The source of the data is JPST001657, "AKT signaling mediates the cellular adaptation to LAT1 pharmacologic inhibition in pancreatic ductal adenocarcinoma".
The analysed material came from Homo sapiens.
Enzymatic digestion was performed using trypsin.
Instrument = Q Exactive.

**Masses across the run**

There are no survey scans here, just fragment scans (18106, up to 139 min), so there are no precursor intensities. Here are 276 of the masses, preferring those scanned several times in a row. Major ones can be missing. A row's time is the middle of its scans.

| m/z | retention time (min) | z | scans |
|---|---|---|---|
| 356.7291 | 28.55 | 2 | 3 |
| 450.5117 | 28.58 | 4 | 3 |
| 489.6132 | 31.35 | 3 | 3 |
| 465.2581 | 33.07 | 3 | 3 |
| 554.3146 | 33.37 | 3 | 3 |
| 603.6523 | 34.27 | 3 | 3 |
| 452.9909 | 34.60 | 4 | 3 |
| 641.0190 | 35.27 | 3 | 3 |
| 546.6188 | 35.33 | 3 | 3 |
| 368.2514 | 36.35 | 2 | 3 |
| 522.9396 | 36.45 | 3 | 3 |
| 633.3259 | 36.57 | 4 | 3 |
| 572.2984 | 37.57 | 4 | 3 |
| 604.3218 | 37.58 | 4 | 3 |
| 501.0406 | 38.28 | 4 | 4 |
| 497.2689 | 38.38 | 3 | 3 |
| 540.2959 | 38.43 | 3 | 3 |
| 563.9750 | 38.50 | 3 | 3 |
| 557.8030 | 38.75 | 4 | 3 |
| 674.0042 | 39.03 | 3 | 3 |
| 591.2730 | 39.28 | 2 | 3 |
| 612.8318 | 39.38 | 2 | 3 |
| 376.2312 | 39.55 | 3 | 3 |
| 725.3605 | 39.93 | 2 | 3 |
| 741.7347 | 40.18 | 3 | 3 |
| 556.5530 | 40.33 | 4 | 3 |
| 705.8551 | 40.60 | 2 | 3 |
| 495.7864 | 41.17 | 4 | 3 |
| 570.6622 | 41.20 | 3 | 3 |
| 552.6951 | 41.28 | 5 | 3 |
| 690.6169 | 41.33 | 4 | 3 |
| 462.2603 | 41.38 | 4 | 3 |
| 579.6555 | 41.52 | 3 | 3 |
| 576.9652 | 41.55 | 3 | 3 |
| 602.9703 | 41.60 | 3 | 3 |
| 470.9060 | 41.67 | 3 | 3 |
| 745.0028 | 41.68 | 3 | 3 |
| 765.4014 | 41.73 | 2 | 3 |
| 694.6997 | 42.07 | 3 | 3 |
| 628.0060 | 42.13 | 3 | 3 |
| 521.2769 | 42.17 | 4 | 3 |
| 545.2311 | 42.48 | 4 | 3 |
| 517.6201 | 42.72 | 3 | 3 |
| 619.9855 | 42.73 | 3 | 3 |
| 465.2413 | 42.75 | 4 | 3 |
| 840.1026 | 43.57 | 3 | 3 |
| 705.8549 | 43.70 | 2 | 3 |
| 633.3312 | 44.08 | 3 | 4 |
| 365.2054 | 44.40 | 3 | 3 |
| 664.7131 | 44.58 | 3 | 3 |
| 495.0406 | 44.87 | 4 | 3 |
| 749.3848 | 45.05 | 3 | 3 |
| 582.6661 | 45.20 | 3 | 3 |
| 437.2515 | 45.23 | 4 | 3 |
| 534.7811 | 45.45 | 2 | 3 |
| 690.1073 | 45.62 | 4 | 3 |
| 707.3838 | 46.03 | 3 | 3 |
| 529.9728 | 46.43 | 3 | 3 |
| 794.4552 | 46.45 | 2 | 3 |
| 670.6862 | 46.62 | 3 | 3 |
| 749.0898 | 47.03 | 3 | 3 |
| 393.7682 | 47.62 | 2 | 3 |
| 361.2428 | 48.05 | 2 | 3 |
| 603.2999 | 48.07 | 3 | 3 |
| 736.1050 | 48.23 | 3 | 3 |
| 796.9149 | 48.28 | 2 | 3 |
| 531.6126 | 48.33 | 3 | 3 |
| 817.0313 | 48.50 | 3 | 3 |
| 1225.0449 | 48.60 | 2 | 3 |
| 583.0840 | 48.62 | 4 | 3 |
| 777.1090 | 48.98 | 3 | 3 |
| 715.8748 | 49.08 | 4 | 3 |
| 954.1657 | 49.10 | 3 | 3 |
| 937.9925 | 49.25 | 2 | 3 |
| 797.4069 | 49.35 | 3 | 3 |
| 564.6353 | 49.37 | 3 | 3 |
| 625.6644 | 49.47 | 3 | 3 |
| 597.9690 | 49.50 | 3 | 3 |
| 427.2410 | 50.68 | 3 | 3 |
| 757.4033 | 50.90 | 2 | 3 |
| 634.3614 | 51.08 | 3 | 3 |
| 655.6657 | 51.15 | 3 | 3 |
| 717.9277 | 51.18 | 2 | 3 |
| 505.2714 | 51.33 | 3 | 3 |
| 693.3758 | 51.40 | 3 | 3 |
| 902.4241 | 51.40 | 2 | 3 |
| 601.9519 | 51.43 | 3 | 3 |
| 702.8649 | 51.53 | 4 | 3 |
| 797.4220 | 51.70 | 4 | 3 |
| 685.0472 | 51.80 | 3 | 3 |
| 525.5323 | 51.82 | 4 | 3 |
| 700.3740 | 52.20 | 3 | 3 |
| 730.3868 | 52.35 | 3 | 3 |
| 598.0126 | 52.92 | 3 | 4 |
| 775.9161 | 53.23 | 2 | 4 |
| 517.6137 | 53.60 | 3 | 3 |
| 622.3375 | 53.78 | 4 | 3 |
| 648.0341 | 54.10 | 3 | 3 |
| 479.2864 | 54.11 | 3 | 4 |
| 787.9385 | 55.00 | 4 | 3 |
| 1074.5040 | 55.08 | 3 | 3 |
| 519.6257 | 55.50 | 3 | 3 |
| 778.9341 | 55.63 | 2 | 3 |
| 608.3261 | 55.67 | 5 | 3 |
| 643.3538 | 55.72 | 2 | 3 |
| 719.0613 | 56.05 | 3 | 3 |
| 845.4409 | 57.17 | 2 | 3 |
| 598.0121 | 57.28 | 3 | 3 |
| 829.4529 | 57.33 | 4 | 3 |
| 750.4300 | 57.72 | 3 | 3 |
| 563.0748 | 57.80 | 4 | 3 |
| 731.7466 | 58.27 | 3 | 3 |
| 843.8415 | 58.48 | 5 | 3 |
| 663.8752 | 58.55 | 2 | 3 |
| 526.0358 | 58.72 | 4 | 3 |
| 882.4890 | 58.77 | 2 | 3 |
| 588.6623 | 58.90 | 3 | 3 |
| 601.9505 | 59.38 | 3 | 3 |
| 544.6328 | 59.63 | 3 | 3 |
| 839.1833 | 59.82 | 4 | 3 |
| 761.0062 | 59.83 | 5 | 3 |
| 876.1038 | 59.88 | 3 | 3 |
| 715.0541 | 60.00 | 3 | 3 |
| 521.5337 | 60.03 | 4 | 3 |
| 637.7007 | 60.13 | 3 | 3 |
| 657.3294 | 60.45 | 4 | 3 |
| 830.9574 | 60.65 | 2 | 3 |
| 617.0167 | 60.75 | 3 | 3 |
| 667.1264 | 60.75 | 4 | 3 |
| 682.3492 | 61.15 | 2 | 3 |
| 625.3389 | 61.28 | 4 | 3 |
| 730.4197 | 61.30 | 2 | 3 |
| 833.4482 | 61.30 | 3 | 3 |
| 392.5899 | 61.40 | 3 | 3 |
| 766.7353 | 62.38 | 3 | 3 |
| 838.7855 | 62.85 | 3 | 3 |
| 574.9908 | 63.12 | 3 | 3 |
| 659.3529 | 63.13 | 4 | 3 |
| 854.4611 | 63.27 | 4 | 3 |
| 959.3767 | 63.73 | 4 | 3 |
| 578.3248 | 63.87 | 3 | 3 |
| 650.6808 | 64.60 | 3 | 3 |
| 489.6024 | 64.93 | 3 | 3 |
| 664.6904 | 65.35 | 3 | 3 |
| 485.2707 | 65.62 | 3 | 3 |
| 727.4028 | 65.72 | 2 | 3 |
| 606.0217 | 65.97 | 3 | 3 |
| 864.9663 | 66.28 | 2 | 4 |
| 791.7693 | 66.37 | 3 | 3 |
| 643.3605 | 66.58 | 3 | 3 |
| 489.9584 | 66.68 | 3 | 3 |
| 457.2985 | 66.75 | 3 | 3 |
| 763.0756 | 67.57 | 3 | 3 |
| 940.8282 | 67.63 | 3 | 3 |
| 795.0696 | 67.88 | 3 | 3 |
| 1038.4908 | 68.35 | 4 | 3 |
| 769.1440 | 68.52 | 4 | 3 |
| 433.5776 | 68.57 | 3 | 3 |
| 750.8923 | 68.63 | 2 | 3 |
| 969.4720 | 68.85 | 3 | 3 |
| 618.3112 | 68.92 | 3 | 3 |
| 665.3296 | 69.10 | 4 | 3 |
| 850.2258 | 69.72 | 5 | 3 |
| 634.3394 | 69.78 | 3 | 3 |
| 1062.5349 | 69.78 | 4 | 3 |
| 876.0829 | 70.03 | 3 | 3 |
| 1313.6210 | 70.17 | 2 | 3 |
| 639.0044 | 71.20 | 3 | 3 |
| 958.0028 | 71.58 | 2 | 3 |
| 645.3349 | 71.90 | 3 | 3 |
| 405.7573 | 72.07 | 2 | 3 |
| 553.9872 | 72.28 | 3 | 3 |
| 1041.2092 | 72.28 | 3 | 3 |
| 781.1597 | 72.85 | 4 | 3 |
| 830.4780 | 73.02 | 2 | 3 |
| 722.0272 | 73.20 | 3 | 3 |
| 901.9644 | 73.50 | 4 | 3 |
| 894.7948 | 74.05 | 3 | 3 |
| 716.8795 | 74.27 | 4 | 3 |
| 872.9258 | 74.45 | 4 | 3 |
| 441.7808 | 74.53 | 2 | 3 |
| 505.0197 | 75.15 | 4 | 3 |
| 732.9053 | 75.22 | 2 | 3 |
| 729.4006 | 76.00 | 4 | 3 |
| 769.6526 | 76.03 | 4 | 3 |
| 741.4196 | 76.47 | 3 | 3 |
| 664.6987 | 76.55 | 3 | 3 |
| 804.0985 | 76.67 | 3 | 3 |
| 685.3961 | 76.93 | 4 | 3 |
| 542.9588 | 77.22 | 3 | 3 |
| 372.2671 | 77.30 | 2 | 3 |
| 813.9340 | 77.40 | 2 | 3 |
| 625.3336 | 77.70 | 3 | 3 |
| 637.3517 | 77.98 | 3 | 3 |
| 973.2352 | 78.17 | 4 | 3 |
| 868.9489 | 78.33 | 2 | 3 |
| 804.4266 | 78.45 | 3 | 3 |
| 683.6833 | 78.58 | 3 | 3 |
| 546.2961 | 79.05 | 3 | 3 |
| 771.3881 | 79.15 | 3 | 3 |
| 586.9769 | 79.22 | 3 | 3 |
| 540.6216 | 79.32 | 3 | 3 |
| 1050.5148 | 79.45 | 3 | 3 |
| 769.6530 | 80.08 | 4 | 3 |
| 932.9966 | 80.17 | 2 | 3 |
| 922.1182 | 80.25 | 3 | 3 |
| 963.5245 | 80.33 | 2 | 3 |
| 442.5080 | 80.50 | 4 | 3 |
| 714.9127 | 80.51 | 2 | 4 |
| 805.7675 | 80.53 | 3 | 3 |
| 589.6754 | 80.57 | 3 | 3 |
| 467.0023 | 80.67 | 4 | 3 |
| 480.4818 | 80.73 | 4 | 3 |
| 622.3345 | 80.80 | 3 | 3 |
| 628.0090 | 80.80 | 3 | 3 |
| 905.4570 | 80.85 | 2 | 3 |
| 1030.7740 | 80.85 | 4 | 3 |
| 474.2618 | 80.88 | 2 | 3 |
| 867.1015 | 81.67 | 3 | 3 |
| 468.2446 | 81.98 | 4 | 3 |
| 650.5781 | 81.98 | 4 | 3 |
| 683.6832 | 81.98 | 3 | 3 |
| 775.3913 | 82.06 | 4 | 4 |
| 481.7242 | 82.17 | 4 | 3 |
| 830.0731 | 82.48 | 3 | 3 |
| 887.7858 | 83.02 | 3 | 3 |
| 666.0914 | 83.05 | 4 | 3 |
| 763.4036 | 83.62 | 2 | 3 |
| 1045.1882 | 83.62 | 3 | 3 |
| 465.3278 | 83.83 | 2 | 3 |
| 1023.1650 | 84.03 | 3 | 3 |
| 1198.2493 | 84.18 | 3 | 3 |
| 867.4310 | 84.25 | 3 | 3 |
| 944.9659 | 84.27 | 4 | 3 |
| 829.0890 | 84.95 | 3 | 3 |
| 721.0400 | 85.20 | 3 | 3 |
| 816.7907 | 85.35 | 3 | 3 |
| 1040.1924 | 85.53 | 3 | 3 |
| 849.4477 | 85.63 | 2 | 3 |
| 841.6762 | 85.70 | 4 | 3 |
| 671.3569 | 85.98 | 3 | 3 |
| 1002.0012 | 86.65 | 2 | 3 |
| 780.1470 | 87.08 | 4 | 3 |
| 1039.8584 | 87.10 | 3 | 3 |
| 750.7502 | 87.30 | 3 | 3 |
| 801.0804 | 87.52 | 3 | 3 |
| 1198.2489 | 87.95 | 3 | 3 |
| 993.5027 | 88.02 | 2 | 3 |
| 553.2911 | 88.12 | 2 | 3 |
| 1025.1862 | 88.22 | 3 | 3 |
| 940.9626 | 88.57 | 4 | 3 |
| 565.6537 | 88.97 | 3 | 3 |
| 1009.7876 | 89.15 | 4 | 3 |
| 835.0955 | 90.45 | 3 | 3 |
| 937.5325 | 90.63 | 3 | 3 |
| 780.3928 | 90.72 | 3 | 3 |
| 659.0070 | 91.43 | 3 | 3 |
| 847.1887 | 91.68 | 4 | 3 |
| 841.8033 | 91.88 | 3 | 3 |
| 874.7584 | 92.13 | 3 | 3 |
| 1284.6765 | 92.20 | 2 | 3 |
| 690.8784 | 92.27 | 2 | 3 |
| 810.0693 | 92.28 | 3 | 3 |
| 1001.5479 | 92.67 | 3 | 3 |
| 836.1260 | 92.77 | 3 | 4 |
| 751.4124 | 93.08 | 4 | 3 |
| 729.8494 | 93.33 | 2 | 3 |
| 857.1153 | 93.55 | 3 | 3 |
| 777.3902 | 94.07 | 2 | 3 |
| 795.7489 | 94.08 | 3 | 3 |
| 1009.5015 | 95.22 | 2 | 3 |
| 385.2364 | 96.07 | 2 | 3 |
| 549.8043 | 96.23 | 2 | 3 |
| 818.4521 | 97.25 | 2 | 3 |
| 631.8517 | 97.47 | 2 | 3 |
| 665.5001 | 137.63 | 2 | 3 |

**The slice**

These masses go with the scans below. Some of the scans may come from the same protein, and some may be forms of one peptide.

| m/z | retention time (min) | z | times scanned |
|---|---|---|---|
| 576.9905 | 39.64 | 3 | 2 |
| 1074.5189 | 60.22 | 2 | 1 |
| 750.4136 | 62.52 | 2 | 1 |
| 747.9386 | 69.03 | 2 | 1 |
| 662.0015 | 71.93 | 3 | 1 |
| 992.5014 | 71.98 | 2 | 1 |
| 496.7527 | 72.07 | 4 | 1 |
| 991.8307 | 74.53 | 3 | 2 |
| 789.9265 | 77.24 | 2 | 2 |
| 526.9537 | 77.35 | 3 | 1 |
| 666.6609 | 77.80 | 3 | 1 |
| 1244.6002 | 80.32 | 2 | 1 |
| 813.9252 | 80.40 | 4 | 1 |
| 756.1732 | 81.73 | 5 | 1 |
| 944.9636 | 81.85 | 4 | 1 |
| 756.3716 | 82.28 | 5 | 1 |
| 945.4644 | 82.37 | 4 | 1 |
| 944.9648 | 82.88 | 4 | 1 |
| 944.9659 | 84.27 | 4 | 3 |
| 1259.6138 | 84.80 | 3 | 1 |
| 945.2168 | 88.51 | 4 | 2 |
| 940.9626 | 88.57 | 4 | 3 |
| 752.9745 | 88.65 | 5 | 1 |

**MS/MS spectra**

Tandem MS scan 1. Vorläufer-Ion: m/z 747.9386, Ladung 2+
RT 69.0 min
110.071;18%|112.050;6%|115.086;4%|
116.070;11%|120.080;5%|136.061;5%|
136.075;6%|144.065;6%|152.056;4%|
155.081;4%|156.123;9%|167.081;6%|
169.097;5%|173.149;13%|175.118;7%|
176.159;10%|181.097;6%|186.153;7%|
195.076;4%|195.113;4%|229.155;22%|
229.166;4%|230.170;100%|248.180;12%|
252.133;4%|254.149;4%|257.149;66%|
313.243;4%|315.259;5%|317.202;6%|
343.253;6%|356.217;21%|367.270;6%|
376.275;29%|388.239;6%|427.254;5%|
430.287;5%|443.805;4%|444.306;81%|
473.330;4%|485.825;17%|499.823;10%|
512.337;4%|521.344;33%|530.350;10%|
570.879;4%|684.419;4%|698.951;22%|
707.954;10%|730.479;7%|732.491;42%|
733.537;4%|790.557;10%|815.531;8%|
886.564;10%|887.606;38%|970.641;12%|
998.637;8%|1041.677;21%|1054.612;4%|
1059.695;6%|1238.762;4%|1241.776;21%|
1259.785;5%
Best hit: (tmt)-SSGDEGK(tmt)K(tmt), 20%; alternatively (tmt)-ITLVS(ph)AAPGK(tmt), 10%
Different peptides fit this precursor.
Explained peaks for the leading candidate: tag ion (230.170), y1 (376.275), y3 (790.557), b1 (317.202), y2 (733.537)

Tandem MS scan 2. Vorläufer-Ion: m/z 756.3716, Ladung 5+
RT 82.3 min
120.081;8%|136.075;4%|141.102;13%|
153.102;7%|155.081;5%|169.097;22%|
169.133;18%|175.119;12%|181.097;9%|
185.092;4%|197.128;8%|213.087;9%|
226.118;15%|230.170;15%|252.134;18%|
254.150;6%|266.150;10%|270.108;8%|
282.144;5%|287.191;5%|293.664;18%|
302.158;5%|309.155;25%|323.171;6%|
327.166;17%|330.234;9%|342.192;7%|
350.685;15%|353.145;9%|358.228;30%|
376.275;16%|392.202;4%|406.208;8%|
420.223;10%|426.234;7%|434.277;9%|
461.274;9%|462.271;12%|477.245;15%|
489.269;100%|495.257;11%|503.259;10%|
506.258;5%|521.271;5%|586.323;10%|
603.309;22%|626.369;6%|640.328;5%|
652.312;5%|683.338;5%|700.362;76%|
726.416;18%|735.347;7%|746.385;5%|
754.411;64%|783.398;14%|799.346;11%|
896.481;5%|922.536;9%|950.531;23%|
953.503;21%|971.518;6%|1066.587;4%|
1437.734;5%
Best hit: (tmt)-GAMPPAPVPAGTPAPPGPATM(ox)MPDGTLGLT(ph)PPTTER at M+1, 90%
Explained peaks: b3 (489.269), y6 (700.362), b6 (754.411), b2 (358.228), b8 (950.531), internal PA (169.097), y5 (603.309), y9-98 (953.503), a6 (726.416), internal PPG (252.134), internal PV-28 (169.133), internal PAGT (327.166), internal PAG (226.118), y6^2 (350.685), tag ion (230.170), y7-98 (783.398), internal PA-28 (141.102), y1 (175.119), internal PPAPV (462.271), internal PAGTPA (495.257), internal PAPPG (420.223), internal PPA (266.150), b4 (586.323), a3 (461.274), internal PD (213.087), a2 (330.234), a8 (922.536), internal PV (197.128), internal PDG (270.108), internal APPG (323.171), b1 (287.191), y5^2 (302.158), y8-98 (896.481), y6-17 (683.338), y4 (506.258), internal PG (155.081), internal PPGPAT (521.271), y10-98 (1066.587), y7-98^2 (392.202), internal PD-28 (185.092)

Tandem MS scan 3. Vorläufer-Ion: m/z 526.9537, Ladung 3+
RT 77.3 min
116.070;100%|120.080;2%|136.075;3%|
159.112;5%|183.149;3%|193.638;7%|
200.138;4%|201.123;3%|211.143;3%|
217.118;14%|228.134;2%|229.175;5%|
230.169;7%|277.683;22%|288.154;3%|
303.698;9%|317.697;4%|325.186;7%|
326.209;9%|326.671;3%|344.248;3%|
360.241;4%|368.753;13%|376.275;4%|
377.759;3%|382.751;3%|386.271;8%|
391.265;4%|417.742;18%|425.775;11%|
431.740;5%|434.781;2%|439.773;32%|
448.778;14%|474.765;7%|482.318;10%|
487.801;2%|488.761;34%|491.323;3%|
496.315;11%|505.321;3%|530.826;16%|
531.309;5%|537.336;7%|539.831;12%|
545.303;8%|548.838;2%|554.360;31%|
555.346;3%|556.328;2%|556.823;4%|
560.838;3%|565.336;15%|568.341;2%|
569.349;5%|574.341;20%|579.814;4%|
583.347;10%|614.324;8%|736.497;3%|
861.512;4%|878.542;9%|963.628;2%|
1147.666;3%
Best hit: (tmt)-RVS(ph)PLNLSSVTP, 99%
Explained peaks: y1 (116.070), b6^2 (488.761), b6-98^2 (439.773), b3-98 (554.360), b3-98^2 (277.683), y2 (217.118), b8-98^2 (539.831), b7-98^2 (496.315), b9-98^2 (583.347), b6-98 (878.542), b4-98^2 (326.209), b1 (386.271), b7^2 (545.303), b1^2 (193.638), internal PLN (325.186), tag ion (230.169), b5^2 (431.740), internal LN-28 (200.138), b8-18^2 (579.814), b5-98^2 (382.751), internal LS (201.123), b3^2 (326.671), internal LSS (288.154), internal PL-28 (183.149), internal PL (211.143), internal LN (228.134)

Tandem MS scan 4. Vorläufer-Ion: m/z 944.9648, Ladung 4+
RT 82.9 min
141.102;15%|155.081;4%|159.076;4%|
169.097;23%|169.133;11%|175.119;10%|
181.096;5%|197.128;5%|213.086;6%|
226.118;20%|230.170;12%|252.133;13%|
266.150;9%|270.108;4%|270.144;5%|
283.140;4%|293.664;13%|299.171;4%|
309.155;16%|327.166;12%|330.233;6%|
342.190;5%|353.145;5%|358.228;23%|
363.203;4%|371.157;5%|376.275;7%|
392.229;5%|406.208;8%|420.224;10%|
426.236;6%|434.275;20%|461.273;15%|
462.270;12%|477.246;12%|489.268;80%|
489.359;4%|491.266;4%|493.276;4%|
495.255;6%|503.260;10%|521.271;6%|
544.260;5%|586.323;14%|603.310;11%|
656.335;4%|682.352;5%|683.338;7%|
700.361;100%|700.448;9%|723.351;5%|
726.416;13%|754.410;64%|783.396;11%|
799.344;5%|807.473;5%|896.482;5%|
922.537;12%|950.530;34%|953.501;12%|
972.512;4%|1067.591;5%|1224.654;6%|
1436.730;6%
Best hit: (tmt)-GAMPPAPVPAGTPAPPGPATM(ox)MPDGTLGLT(ph)PPTTER, 90%
Explained peaks: y6 (700.361), b3 (489.268), b6 (754.410), b8 (950.530), internal PA (169.097), b2 (358.228), internal PAG (226.118), internal PA-28 (141.102), a3 (461.273), b4 (586.323), a6 (726.416), internal PPG (252.133), internal PAGT (327.166), tag ion (230.170), internal PPAPV (462.270), a8 (922.537), y9-98 (953.501), y5 (603.310), y7-98 (783.396), internal PV-28 (169.133), y1 (175.119), internal PAPPG (420.224), internal PPA (266.150), y6-17 (683.338), y14-98 (1436.730), internal PAGTPA (495.255), internal PPGPAT (521.271), internal PD (213.086), a2 (330.233), y12-98 (1224.654), internal TPA (270.144), y6-18 (682.352), y8-98 (896.482), internal PV (197.128), internal PDGT (371.157), internal PPAP (363.203), internal PDG (270.108), internal GT (159.076), internal PG (155.081)

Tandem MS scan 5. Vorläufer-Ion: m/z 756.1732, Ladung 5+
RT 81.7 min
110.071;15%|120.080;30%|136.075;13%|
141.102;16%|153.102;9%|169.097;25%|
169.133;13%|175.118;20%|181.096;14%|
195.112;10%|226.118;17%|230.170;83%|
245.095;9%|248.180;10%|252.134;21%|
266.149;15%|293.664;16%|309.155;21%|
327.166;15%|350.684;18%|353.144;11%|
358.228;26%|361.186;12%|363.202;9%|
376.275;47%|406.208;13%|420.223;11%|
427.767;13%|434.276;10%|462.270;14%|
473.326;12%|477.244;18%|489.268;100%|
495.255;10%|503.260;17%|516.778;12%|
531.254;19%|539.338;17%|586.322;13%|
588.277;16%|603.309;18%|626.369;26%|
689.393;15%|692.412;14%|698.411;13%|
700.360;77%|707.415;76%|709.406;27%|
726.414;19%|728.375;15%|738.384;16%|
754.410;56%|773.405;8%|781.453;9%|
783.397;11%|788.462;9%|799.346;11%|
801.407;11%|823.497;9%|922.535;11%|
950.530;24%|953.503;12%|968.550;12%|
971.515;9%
Best hit: (tmt)-GAMPPAPVPAGT(ph)PAPPGPATMM(ox)PDGTLGLTPPTTER, 35%; alternatively (tmt)-GAMPPAPVPAGT(ph)PAPPGPATM(ox)MPDGTLGLTPPTTER, 35%; alternatively (tmt)-GAMPPAPVPAGTPAPPGPATMM(ox)PDGT(ph)LGLTPPTTER, 10%; alternatively (tmt)-GAMPPAPVPAGTPAPPGPATMM(ox)PDGTLGLT(ph)PPTTER, 5%
The doubt is over which residue is modified.
Explained peaks for the leading candidate: b3 (489.268), tag ion (230.170), y6 (700.360), b6 (754.410), b2 (358.228), b8 (950.530), internal PPG (252.134), y1 (175.118), a6 (726.414), y6^2 (350.684), y5 (603.309), internal PAG (226.118), internal GPAT (327.166), internal PPA (266.149), internal PPAPV (462.270), b4 (586.322), y9-18 (953.503), internal PAPPG (420.223), a8 (922.535), y7-18 (783.397), y7 (801.407), y9 (971.515), internal PPAP (363.202)

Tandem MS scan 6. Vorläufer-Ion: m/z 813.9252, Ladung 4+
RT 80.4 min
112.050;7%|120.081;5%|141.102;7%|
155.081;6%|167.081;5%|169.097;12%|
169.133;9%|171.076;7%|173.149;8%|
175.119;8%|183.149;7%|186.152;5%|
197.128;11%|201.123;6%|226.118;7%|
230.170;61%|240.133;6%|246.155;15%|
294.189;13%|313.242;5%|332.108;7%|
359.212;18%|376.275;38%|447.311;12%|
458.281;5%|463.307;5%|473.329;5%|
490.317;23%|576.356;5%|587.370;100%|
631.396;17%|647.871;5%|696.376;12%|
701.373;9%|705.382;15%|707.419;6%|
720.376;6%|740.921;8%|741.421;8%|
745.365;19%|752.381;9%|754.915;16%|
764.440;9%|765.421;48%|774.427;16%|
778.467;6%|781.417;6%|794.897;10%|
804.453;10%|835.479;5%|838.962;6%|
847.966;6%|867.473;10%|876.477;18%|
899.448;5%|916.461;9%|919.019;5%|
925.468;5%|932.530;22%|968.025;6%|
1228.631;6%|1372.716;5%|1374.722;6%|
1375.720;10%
Best hit: (tmt)-EVSSRPST(ph)PGLSVVSGISATSEDIPNK(tmt), 40%; alternatively (tmt)-EVS(ph)SRPSTPGLSVVSGISATSEDIPNK(tmt), 15%; alternatively (tmt)-EVSS(ph)RPSTPGLSVVSGISATSEDIPNK(tmt), 10%; alternatively (tmt)-EVSSRPSTPGLS(ph)VVSGISATSEDIPNK(tmt), 10%
The doubt is over which residue is modified.
Explained peaks for the leading candidate: y3 (587.370), tag ion (230.170), y1 (376.275), y2 (490.317), b12-18^2 (745.365), b16-98^2 (876.477), b1 (359.212), b13-98^2 (754.915), b12-98^2 (705.382), y3^2 (294.189), b13-18^2 (794.897), b14-98^2 (804.453), b16-18^2 (916.461), internal SED (332.108), internal LS (201.123), internal PG (155.081), b15-98^2 (847.966), b2 (458.281), b16^2 (925.468)

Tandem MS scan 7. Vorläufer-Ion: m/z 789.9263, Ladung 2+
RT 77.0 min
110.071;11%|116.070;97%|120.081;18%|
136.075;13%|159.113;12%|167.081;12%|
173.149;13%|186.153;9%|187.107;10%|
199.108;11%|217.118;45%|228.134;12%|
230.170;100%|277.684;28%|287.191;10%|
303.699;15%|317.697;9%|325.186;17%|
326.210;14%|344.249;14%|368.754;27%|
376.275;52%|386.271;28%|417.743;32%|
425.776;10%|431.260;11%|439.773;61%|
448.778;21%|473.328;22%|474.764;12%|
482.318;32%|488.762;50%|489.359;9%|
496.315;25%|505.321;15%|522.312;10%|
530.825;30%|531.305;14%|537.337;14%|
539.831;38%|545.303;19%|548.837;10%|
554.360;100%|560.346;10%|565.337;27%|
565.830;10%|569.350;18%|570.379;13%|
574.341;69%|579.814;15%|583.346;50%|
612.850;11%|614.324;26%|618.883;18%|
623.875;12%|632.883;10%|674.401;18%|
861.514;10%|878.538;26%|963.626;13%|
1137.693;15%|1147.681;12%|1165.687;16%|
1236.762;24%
The same neutral mass as scan 3, in a different charge state and at about the same time. The peaks in common include scan 3's b1, b6^2, b7^2, y1 and y2.
Best hit: (tmt)-RVS(ph)PLNLSSVTP, 99%
Explained peaks: b3-98 (554.360), tag ion (230.170), y1 (116.070), b6-98^2 (439.773), b6^2 (488.762), b9-98^2 (583.346), y2 (217.118), b8-98^2 (539.831), b1 (386.271), b6-98 (878.538), b7-98^2 (496.315), b7^2 (545.303), internal PLN (325.186), b9-98 (1165.687), b8-18^2 (579.814), y2-18 (199.108), b10-98^2 (632.883)

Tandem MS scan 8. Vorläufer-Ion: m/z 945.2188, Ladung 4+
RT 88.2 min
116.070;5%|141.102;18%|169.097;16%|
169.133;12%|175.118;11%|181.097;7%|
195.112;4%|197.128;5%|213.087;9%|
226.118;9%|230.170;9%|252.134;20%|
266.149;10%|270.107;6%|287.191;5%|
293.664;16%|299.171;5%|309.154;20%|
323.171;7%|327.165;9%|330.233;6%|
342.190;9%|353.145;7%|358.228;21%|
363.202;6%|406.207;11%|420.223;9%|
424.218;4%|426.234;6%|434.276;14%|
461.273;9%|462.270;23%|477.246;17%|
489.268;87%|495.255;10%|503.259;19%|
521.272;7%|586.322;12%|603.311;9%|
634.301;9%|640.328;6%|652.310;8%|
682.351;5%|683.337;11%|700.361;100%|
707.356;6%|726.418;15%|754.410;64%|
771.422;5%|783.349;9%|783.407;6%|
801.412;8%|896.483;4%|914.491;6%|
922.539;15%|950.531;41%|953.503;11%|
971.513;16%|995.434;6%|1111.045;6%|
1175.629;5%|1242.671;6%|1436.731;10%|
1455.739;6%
Best hit: (tmt)-GAMPPAPVPAGT(ph)PAPPGPATM(ox)MPDGTLGLTPPTTER at M+1, 50%; alternatively (tmt)-GAMPPAPVPAGTPAPPGPAT(ph)MM(ox)PDGTLGLTPPTTER at M+1, 15%; alternatively (tmt)-GAMPPAPVPAGTPAPPGPAT(ph)M(ox)MPDGTLGLTPPTTER at M+1, 10%; alternatively (tmt)-GAMPPAPVPAGTPAPPGPATM(ox)MPDGT(ph)LGLTPPTTER at M+1, 10%
The doubt is over which residue is modified.
Explained peaks for the leading candidate: y6 (700.361), b3 (489.268), b6 (754.410), b8 (950.531), internal PPAPV (462.270), b2 (358.228), internal PPG (252.134), internal PA-28 (141.102), y9 (971.513), internal PA (169.097), a8 (922.539), a6 (726.418), internal PV-28 (169.133), b4 (586.322), y9-18 (953.503), y1 (175.118), y6-17 (683.337), y14-18 (1436.731), internal PPA (266.149), internal PAG (226.118), internal PAPPG (420.223), internal PD (213.087), a3 (461.273), internal GPAT (327.165), y5 (603.311), tag ion (230.170), y7 (801.412), internal PPGPAT (521.272), internal APPG (323.171), y8 (914.491), a2 (330.233), y12 (1242.671), internal PDG (270.107), internal PPAP (363.202), internal PV (197.128), y6-18 (682.351), b1 (287.191), internal PP (195.112), internal PGPAT (424.218), y8-18 (896.483)

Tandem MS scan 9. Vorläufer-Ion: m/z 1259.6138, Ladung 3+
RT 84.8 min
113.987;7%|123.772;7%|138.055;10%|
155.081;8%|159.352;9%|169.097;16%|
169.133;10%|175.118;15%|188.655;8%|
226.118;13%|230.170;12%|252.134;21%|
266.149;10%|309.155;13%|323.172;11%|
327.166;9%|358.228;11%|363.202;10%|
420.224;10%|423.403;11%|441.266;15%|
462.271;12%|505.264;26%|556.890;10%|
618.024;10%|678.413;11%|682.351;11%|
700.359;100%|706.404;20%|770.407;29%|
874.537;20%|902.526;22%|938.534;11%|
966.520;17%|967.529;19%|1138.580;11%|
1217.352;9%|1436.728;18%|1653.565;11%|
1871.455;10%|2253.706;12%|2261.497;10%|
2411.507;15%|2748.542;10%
Best hit: (tmt)-GAM(ox)PPAPVPAGTPAPPGPATMMPDGTLGLT(ph)PPTTER, 40%; alternatively (tmt)-GAM(ox)PPAPVPAGTPAPPGPATMMPDGT(ph)LGLTPPTTER, 10%
The doubt is over which residue is modified.
Explained peaks for the leading candidate: y6 (700.359), b6 (770.407), b3 (505.264), b8-64 (902.526), internal PPG (252.134), b6-64 (706.404), b8 13C (967.529), y14-98 (1436.728), b8 (966.520), y1 (175.118), b3-64 (441.266), internal PAG (226.118), internal PPAPV (462.271), tag ion (230.170), internal APPG (323.172), y6-18 (682.351), a8 (938.534), b2 (358.228), internal PPAP (363.202), internal PPA (266.149), internal PAPPG (420.224), internal PAGT (327.166)

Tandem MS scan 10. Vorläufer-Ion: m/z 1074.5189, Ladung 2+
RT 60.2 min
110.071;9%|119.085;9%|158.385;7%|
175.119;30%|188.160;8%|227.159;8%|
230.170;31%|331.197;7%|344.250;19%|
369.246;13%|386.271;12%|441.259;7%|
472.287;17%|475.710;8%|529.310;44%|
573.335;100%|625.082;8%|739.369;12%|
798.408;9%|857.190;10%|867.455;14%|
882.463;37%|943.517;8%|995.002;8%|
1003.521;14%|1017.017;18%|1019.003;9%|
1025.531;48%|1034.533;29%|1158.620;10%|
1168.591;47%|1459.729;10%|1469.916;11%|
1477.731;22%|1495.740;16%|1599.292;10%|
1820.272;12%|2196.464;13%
Best hit: (tmt)-RFSTYSQS(ph)PPDTPSLR, 80%; alternatively (tmt)-RFSTYS(ph)QSPPDTPSLR, 5%
The doubt is over which residue is modified.
Explained peaks for the leading candidate: y5 (573.335), p-98^2 (1025.531), b8-98 (1168.591), y8 (882.463), tag ion (230.170), y1 (175.119), b11-98 (1477.731), y4 (472.287), b5-17 (867.455), b1 (386.271), b11-98^2 (739.369)

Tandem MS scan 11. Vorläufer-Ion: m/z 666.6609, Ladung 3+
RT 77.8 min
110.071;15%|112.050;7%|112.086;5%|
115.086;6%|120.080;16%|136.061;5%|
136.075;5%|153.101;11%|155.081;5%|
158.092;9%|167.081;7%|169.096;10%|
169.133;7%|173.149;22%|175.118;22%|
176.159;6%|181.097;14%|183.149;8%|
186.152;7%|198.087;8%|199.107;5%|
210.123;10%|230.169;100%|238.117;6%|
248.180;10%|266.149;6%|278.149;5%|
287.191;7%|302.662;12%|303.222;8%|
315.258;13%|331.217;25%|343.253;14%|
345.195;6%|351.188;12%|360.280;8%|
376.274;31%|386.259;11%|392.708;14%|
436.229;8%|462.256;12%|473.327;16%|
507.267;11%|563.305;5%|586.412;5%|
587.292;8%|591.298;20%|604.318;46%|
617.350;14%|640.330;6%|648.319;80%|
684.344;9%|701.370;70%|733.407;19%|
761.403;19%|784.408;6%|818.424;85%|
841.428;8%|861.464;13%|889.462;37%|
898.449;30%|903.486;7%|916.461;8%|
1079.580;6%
Best hit: (tmt)-TMEGIGAIGGT(ph)PPAFNR, 99%
Explained peaks: tag ion (230.169), b6 (818.424), b4 (648.319), y6 (701.370), y5 (604.318), b7 (889.462), y9-98 (898.449), b1 (331.217), y1 (175.118), b3 (591.298), a5 (733.407), b5 (761.403), imm(F) (120.080), y7-98^2 (392.708), a7 (861.464), y6^2 (351.188), y5^2 (302.662), b2 (462.256), y4 (507.267), internal PA (169.096), y6-17 (684.344), y1-17 (158.092), y8-98 (841.428), a1 (303.222), y5-17 (587.292), y3 (436.229), internal PPA (266.149), y7-98 (784.408), imm(R-17) (112.086), a3 (563.305)

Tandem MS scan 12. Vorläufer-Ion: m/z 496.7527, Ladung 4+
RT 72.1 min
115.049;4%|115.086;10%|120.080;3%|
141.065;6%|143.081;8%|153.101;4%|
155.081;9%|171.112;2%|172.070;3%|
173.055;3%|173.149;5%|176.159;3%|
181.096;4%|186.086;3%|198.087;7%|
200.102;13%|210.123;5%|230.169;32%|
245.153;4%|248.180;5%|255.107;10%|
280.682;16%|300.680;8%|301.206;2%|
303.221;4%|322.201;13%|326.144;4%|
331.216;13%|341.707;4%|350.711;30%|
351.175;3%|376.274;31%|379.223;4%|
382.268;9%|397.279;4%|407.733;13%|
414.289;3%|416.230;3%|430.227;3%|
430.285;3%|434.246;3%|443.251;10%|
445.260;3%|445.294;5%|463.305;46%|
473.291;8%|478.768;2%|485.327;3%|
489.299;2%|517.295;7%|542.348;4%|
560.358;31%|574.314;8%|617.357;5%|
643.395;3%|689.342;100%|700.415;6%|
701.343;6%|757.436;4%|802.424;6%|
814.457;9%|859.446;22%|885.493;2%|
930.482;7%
Best hit: (tmt)-TWGDLGAAAGGGT(ph)PSK(tmt), 99%
Explained peaks: b4 (689.342), y2 (463.305), tag ion (230.169), y1 (376.274), y3 (560.358), y5-98^2 (350.711), b6 (859.446), y3^2 (280.682), y4-98^2 (322.201), b1 (331.216), y7-98^2 (407.733), internal GAA (200.102), y8-98^2 (443.251), internal AA-28 (115.086), y7-98 (814.457), b3 (574.314), internal AA (143.081), b7 (930.482), b2 (517.295), b5 (802.424), y5-98 (700.415), y2-18 (445.294), a1 (303.221), y6-98 (757.436), y6-98^2 (379.223), internal GG (115.049), y3-18 (542.348), y4-98 (643.395), internal AGG (186.086), internal GD (173.055), internal GGG (172.070), y8-98 (885.493), y9-98^2 (478.768), a2 (489.299), internal LG (171.112)

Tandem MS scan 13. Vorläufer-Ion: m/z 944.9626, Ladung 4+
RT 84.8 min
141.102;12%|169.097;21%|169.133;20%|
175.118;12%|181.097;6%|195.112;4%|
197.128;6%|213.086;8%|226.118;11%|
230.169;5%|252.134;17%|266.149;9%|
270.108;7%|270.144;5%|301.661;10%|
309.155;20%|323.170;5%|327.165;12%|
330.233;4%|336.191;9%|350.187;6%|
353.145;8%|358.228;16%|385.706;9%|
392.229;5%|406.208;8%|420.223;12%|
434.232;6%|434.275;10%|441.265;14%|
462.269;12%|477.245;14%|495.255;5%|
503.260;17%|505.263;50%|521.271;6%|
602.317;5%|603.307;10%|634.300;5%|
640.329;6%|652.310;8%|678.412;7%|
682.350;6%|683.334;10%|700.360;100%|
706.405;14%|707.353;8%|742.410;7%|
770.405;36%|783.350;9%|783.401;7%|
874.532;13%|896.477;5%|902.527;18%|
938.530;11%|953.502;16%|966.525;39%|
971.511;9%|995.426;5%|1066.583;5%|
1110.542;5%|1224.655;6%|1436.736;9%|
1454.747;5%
Same precursor as scan 4, but 2 min later. A modification may sit on another residue here, which would move the fragments between the two sites. The peaks in common include that scan's b2, y1, y5 and y6.
Best hit: (tmt)-GAM(ox)PPAPVPAGTPAPPGPATMMPDGTLGLT(ph)PPTTER, 90%
Explained peaks: y6 (700.360), b3 (505.263), b8 (966.525), b6 (770.405), internal PA (169.097), internal PV-28 (169.133), b8-64 (902.527), internal PPG (252.134), b2 (358.228), y9-98 (953.502), b6-64 (706.405), b3-64 (441.265), internal PAGT (327.165), y1 (175.118), internal PA-28 (141.102), internal PAPPG (420.223), internal PPAPV (462.269), a8 (938.530), internal PAG (226.118), y5 (603.307), y6-17 (683.334), y14-98 (1436.736), internal PPA (266.149), internal PD (213.086), a6 (742.410), y7-98 (783.401), internal PDG (270.108), y6-18 (682.350), internal PPGPAT (521.271), y12-98 (1224.655), internal PV (197.128), y8-98 (896.477), tag ion (230.169), internal APPG (323.170), internal TPA (270.144), internal PAGTPA (495.255), b4 (602.317), y10-98 (1066.583), internal PP (195.112), a2 (330.233)

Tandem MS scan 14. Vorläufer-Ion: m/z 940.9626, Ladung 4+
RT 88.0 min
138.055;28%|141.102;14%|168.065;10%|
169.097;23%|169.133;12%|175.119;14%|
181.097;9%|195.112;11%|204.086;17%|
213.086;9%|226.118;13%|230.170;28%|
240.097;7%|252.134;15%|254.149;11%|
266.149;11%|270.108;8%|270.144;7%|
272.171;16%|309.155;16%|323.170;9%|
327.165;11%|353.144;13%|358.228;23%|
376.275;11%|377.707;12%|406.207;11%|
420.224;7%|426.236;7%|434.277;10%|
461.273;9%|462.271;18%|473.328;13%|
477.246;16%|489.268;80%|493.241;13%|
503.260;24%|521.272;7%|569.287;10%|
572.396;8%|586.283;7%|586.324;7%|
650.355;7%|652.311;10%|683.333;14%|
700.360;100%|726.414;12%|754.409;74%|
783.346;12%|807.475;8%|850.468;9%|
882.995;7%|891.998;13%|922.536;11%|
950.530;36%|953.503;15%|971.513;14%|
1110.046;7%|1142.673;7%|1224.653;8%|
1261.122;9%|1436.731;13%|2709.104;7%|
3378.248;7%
Relative to scan 13, the neutral mass is about 16.00 Da lighter. Shared peaks include scan 13's b2, y1 and y6. Moved by the same mass: that scan's b3 to 489.268, b4 to 586.324, b6 to 754.409, b8 to 950.530.
Best hit: (tmt)-GAMPPAPVPAGTPAPPGPATMMPDGT(ph)LGLTPPTTER, 60%; alternatively (tmt)-GAMPPAPVPAGTPAPPGPATMMPDGTLGLT(ph)PPTTER, 25%
The doubt is over which residue is modified.
Explained peaks for the leading candidate: y6 (700.360), b3 (489.268), b6 (754.409), b8 (950.530), tag ion (230.170), b2 (358.228), internal PA (169.097), internal PPAPV (462.271), y9-18 (953.503), internal PPG (252.134), internal PA-28 (141.102), y1 (175.119), y9 (971.513), y6-17 (683.333), y14-98 (1436.731), internal PAG (226.118), a6 (726.414), internal PPA (266.149), internal PAGT (327.165), a8 (922.536), internal PP (195.112), internal PD (213.086), internal APPG (323.170), a3 (461.273), internal PDG (270.108), y12-98 (1224.653), internal TPA (270.144), y22-98^2 (1110.046), b4 (586.324), internal PPGPAT (521.272), y5-17 (586.283), internal PAPPG (420.224)

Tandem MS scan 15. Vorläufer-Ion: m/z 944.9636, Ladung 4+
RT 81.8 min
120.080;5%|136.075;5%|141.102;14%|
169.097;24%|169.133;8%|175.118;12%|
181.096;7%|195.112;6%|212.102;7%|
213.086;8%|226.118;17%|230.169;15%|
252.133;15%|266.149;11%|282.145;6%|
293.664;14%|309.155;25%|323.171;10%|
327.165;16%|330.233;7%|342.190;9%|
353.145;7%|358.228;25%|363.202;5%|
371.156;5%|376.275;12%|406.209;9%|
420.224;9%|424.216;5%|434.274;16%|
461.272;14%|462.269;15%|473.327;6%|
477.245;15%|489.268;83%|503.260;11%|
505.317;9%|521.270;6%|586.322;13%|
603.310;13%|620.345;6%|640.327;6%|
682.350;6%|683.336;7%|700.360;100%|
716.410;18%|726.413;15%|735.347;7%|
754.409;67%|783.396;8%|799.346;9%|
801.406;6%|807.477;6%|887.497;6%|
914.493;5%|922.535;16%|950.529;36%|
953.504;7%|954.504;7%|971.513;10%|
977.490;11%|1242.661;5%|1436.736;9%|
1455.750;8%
Best hit: (tmt)-GAMPPAPVPAGT(ph)PAPPGPATMM(ox)PDGTLGLTPPTTER, 45%; alternatively (tmt)-GAMPPAPVPAGT(ph)PAPPGPATM(ox)MPDGTLGLTPPTTER, 35%
The doubt is over which residue is modified.
Explained peaks for the leading candidate: y6 (700.360), b3 (489.268), b6 (754.409), b8 (950.529), b2 (358.228), internal PA (169.097), internal PAG (226.118), internal GPAT (327.165), a8 (922.535), tag ion (230.169), internal PPAPV (462.269), a6 (726.413), internal PPG (252.133), a3 (461.272), internal PA-28 (141.102), b4 (586.322), y5 (603.310), y1 (175.118), internal PPA (266.149), internal APPG (323.171), y9 (971.513), internal PAPPG (420.224), y14-18 (1436.736), y7-18 (783.396), internal PD (213.086), a2 (330.233), y9-18 13C (954.504), y6-17 (683.336), y9-18 (953.504), internal PPGPAT (521.270), y6-18 (682.350), internal PP (195.112), y7 (801.406), internal PPAP (363.202), internal PDGT (371.156), internal PGPAT (424.216), y8 (914.493), y12 (1242.661)

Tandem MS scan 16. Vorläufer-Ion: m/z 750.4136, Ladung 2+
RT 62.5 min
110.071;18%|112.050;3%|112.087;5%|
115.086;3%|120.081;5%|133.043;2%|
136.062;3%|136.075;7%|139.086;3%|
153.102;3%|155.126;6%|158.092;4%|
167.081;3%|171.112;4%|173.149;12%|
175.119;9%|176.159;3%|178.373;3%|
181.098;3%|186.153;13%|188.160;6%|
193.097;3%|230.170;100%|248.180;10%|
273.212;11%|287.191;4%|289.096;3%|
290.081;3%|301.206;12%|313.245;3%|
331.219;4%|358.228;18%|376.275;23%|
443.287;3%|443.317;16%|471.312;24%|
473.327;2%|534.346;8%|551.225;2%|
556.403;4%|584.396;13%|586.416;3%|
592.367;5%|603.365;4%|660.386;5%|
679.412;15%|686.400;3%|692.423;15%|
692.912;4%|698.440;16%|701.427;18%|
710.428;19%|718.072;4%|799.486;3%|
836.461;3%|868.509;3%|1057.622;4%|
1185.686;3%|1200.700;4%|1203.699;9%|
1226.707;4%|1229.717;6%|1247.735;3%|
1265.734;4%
Best hit: (tmt)-AGLLNTS(ph)GTK(tmt), 98%
Explained peaks: tag ion (230.170), b3 (471.312), y1 (376.275), p-98^2 (701.427), b2 (358.228), a3 (443.317), b5 (698.440), b4 (584.396), b1 (301.206), a1 (273.212), y3 (534.346), a4 (556.403), y4-98 (603.365), b7-98 (868.509), b6 (799.486)

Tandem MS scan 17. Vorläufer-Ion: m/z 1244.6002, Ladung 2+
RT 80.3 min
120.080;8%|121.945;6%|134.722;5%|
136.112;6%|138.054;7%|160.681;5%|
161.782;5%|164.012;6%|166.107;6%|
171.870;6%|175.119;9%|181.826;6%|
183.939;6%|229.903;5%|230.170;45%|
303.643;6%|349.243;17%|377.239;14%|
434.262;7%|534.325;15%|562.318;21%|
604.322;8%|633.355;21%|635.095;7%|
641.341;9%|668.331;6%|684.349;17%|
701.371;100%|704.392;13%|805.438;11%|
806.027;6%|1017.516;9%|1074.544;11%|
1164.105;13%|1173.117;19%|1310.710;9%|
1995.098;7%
Compared with scan 11, this peptide measures about 490.22 Da heavier. Recurring here: scan 11's y1, y5 and y6.
Best hit: (tmt)-FGQAATM(ox)EGIGAIGGT(ph)PPAFNR, 90%
Explained peaks: y6 (701.371), tag ion (230.170), b4 (633.355), b3 (562.318), a1 (349.243), y6-17 (684.349), a3 (534.325), b1 (377.239), b5 (704.392), b6 (805.438), b9-64 (1074.544), y1 (175.119), b8-64 (1017.516), y5 (604.322), imm(F) (120.080), b2 (434.262)

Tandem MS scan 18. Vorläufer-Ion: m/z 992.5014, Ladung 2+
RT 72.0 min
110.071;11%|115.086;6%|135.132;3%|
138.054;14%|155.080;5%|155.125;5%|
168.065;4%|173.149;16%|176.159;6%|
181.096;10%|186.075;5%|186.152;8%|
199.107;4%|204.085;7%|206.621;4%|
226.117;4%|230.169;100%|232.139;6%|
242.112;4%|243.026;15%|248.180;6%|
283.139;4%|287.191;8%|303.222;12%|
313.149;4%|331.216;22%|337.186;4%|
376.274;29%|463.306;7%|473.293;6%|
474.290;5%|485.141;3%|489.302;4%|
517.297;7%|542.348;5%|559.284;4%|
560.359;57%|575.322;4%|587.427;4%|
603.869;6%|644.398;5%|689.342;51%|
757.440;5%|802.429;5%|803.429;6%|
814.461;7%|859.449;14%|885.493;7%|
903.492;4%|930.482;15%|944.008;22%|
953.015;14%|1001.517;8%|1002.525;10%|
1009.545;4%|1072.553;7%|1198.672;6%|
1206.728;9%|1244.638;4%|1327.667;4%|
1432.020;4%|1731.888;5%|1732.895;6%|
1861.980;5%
The same neutral mass as scan 12, at another charge and at about the same time. The peaks in common include that scan's b2, b4, b5, b6, b7, y1, y2 and y3.
Best hit: (tmt)-TWGDLGAAAGGGT(ph)PSK(tmt), 99%
Explained peaks: tag ion (230.169), y3 (560.359), b4 (689.342), y1 (376.274), b1 (331.216), b7 (930.482), b6 (859.449), a1 (303.222), b8 (1001.517), b2 (517.297), y7-98 (814.461), b9 (1072.553), y2 (463.306), y8-98 (885.493), b5 (802.429), y3-18 (542.348), y6-98 (757.440), a2 (489.302)

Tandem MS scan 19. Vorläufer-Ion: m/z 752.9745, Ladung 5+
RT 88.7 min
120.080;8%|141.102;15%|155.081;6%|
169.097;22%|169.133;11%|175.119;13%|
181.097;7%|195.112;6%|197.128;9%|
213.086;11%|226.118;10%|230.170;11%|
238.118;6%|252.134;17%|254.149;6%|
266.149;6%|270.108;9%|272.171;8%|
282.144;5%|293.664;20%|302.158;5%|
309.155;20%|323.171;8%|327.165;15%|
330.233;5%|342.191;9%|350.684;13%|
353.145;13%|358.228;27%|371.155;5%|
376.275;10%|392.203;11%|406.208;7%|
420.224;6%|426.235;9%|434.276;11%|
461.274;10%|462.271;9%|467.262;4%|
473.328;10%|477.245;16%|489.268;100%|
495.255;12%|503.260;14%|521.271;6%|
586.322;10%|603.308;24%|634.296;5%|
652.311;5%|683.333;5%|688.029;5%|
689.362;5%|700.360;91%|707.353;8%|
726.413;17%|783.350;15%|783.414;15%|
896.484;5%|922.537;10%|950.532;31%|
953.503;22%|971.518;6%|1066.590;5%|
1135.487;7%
Relative to scan 13, the neutral mass is about 15.99 Da lighter. Recurring here: that scan's b2, y1, y5 and y6. Shifted by that mass: scan 13's b3 to 489.268, b4 to 586.322, b8 to 950.532.
Best hit: (tmt)-GAMPPAPVPAGTPAPPGPATMMPDGTLGLT(ph)PPTTER, 90%
Explained peaks: b3 (489.268), y6 (700.360), b8 (950.532), b2 (358.228), y5 (603.308), internal PA (169.097), y9-98 (953.503), internal PPG (252.134), internal PAGT (327.165), internal PA-28 (141.102), y1 (175.119), y6^2 (350.684), internal PAGTPA (495.255), internal PV-28 (169.133), y7-98^2 (392.203), internal PD (213.086), tag ion (230.170), a3 (461.274), a8 (922.537), internal PAG (226.118), b4 (586.322), internal PV (197.128), internal PPAPV (462.271), internal PDG (270.108), internal APPG (323.171), internal PPGPAT (521.271), internal PPA (266.149), internal PG (155.081), internal PAPPG (420.224), internal PP (195.112), y10-98 (1066.590), y8-98 (896.484), internal PDGT (371.155), y5^2 (302.158), y6-17 (683.333), a2 (330.233)

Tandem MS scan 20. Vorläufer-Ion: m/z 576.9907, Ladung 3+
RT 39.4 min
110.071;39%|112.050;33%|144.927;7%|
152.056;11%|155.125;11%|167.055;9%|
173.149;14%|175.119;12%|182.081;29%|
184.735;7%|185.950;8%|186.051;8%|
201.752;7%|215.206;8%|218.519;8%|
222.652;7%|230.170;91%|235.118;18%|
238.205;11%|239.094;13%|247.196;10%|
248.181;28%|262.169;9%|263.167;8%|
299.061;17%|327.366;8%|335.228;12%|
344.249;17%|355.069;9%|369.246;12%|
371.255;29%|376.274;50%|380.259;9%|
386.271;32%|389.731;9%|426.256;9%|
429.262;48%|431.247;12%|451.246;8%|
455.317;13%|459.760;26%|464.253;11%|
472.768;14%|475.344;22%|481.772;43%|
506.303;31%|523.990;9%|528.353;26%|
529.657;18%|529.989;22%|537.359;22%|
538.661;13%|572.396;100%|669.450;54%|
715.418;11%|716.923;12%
Best hit: (tmt)-RHPTGTT(ph)PPVK(tmt), 55%; alternatively (tmt)-RHPTGT(ph)TPPVK(tmt), 40%
The doubt is over which residue is modified.
Explained peaks for the leading candidate: y3 (572.396), tag ion (230.170), y4 (669.450), y1 (376.274), b7-98^2 (481.772), imm(H) (110.071), b1 (386.271), b2-17 (506.303), y2 (475.344), y4^2 (335.228), b6-18^2 (431.247), b2^2 (262.169), b5^2 (389.731)

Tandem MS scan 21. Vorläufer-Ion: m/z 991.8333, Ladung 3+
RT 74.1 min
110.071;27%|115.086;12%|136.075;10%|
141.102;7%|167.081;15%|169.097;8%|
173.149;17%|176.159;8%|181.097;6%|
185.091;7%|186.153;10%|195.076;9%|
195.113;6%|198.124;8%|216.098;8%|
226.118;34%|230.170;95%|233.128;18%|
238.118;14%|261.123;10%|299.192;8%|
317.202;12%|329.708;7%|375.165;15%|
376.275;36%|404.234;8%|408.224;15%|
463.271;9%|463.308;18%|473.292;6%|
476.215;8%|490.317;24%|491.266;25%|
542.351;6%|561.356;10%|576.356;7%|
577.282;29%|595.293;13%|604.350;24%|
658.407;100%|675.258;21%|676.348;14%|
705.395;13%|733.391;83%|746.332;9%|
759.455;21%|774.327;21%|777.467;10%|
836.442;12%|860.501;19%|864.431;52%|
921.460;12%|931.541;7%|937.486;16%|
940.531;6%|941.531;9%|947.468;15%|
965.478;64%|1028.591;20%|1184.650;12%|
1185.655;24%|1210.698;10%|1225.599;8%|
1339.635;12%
Best hit: (tmt)-SSSLEMTPYNTPQLS(ph)PATTPANK(tmt), 85%; alternatively (tmt)-SSSLEMTPYNT(ph)PQLSPATTPANK(tmt), 5%
The doubt is over which residue is modified.
Explained peaks for the leading candidate: y4 (658.407), tag ion (230.170), b5 (733.391), b7 (965.478), b6 (864.431), y1 (376.275), internal PQ (226.118), b3 (491.266), b4 (604.350), y2 (490.317), y5 (759.455), y8 (1028.591), y6 (860.501), internal PY-28 (233.128), a7 (937.486), internal PYN (375.165), b7-18 (947.468), a5 (705.395), b10 (1339.635), a6 (836.442), b1 (317.202), y10-98 (1210.698), internal PY (261.123), y3 (561.356), imm(Y) (136.075), a3 (463.271), b2 (404.234), internal TPYN (476.215), internal PA (169.097), internal NT (216.098), b9 (1225.599), internal PQ-28 (198.124), internal PA-28 (141.102), y7 (931.541), a4 (576.356), y4^2 (329.708), y2-17 (473.292)

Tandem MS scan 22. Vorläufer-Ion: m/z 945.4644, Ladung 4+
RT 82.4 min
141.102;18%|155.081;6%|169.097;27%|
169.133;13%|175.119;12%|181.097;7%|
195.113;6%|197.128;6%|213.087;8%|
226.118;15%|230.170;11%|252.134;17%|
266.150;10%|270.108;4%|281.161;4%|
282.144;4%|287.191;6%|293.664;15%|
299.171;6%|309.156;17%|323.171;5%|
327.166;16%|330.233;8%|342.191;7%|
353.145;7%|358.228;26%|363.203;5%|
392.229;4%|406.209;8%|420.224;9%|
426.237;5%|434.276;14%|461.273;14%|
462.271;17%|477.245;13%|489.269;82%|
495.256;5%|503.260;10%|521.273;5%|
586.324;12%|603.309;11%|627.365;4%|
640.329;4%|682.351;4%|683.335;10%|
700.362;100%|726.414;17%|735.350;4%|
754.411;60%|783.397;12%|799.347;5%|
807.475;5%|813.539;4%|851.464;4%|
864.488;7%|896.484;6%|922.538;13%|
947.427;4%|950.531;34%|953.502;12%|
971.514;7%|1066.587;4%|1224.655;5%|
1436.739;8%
Best hit: (tmt)-GAMPPAPVPAGTPAPPGPATMM(ox)PDGTLGLT(ph)PPTTER at M+2, 50%; alternatively (tmt)-GAMPPAPVPAGTPAPPGPATM(ox)MPDGTLGLT(ph)PPTTER at M+2, 40%
The doubt is over which residue is modified.
Explained peaks for the leading candidate: y6 (700.362), b3 (489.269), b6 (754.411), b8 (950.531), internal PA (169.097), b2 (358.228), internal PA-28 (141.102), a6 (726.414), internal PPG (252.134), internal PPAPV (462.271), internal PAGT (327.166), internal PAG (226.118), a3 (461.273), a8 (922.538), internal PV-28 (169.133), y9-98 (953.502), y1 (175.119), b4 (586.324), y7-98 (783.397), tag ion (230.170), y5 (603.309), internal PPA (266.150), y6-17 (683.335), internal PAPPG (420.224), y14-98 (1436.739), a2 (330.233), internal PD (213.087), y8-98 (896.484), internal PV (197.128), b1 (287.191), internal PG (155.081), internal PP (195.113), internal PAGTPA (495.256), internal PPAP (363.203), internal PPGPAT (521.273), y12-98 (1224.655), internal APPG (323.171), y10-98 (1066.587), y6-18 (682.351), b7 (851.464), internal PDG (270.108)

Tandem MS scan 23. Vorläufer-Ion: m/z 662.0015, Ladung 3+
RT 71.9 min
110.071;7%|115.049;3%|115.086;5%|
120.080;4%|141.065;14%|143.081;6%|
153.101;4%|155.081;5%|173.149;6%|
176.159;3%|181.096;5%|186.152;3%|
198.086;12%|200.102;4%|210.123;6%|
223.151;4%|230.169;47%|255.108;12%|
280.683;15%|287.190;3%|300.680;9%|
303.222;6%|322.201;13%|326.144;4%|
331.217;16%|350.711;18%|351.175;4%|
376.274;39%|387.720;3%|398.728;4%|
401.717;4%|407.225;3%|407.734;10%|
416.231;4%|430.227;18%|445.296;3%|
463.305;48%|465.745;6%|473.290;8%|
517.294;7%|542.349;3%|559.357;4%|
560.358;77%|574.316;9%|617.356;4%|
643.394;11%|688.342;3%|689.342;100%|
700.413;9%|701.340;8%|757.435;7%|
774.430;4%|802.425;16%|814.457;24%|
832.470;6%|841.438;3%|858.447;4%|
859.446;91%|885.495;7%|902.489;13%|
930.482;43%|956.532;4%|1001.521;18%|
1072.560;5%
The same neutral mass as scan 12, in a different charge state and at about the same time. Recurring here: scan 12's b4, b5, b6, b7, y1, y2, y3 and y3^2.
Best hit: (tmt)-TWGDLGAAAGGGT(ph)PSK(tmt), 99%
Explained peaks: b4 (689.342), b6 (859.446), y3 (560.358), y2 (463.305), tag ion (230.169), b7 (930.482), y1 (376.274), y7-98 (814.457), b8 (1001.521), y5-98^2 (350.711), b5 (802.425), b1 (331.217), y3^2 (280.683), y4-98^2 (322.201), a7 (902.489), y4-98 (643.394), y7-98^2 (407.734), y5-98 (700.413), b3 (574.316), y8-98 (885.495), y6-98 (757.435), b2 (517.294), a1 (303.222), internal AA (143.081), internal AA-28 (115.086), b9 (1072.560), y9-98 (956.532), y2-18^2 (223.151), internal GAA (200.102), a5 (774.430), y3-18 (542.349), b6-18 (841.438), y2-18 (445.296), internal GG (115.049)

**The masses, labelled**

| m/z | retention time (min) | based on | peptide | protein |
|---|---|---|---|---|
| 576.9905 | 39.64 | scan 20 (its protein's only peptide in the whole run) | (tmt)-RHPTGTT(ph)PPVK(tmt) (site uncertain) | SIN3A (rests on one peptide) |
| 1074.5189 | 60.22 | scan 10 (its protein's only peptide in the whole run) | (tmt)-RFSTYSQS(ph)PPDTPSLR (site uncertain) | RIPOR1 (rests on one peptide) |
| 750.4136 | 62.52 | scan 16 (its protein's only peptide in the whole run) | (tmt)-AGLLNTS(ph)GTK(tmt) | VAC14 (rests on one peptide) |
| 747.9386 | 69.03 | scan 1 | (tmt)-SSGDEGK(tmt)K(tmt) (only a guess) | - |
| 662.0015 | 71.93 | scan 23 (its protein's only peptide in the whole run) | (tmt)-TWGDLGAAAGGGT(ph)PSK(tmt) | PRKAR2B (rests on one peptide) |
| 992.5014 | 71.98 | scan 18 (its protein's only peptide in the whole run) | (tmt)-TWGDLGAAAGGGT(ph)PSK(tmt) | PRKAR2B (rests on one peptide) |
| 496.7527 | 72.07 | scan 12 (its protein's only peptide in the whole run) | (tmt)-TWGDLGAAAGGGT(ph)PSK(tmt) | PRKAR2B (rests on one peptide) |
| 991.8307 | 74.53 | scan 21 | (tmt)-SSSLEMTPYNTPQLS(ph)PATTPANK(tmt) (site uncertain) | GAPVD1 |
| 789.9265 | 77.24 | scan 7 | (tmt)-RVS(ph)PLNLSSVTP | CDC23 |
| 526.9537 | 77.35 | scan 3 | (tmt)-RVS(ph)PLNLSSVTP | CDC23 |
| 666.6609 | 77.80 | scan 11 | (tmt)-TMEGIGAIGGT(ph)PPAFNR | NONO |
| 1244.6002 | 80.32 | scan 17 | (tmt)-FGQAATM(ox)EGIGAIGGT(ph)PPAFNR | NONO |
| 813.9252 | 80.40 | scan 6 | (tmt)-EVSSRPST(ph)PGLSVVSGISATSEDIPNK(tmt) (only a guess) | GAPVD1, if the peptide is right |
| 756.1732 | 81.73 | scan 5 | (tmt)-GAMPPAPVPAGT(ph)PAPPGPATMM(ox)PDGTLGLTPPTTER (site uncertain) | NONO |
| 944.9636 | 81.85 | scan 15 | (tmt)-GAMPPAPVPAGT(ph)PAPPGPATMM(ox)PDGTLGLTPPTTER (only a guess) | NONO, if the peptide is right |
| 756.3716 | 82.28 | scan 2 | (tmt)-GAMPPAPVPAGTPAPPGPATM(ox)MPDGTLGLT(ph)PPTTER at M+1 | NONO |
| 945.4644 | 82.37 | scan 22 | (tmt)-GAMPPAPVPAGTPAPPGPATMM(ox)PDGTLGLT(ph)PPTTER at M+2 (site uncertain) | NONO |
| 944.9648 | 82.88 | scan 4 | (tmt)-GAMPPAPVPAGTPAPPGPATM(ox)MPDGTLGLT(ph)PPTTER | NONO |
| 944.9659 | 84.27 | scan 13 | (tmt)-GAM(ox)PPAPVPAGTPAPPGPATMMPDGTLGLT(ph)PPTTER | NONO |
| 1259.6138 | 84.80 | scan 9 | (tmt)-GAM(ox)PPAPVPAGTPAPPGPATMMPDGTLGLT(ph)PPTTER (only a guess) | NONO, if the peptide is right |
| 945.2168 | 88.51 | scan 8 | (tmt)-GAMPPAPVPAGT(ph)PAPPGPATM(ox)MPDGTLGLTPPTTER at M+1 (site uncertain) | NONO |
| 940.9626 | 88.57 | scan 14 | (tmt)-GAMPPAPVPAGTPAPPGPATMMPDGT(ph)LGLTPPTTER (site uncertain) | NONO |
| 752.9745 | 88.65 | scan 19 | (tmt)-GAMPPAPVPAGTPAPPGPATMMPDGTLGLT(ph)PPTTER | NONO |

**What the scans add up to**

- Scans 2, 4, 5, 8, 11, 13, 14, 17, 19 and 22: 3 peptides of Non-POU domain-containing octamer-binding protein (NONO, Q15233). These scans cover residues 399-456 of its 471 residues. Scans 9 and 15 may belong here too.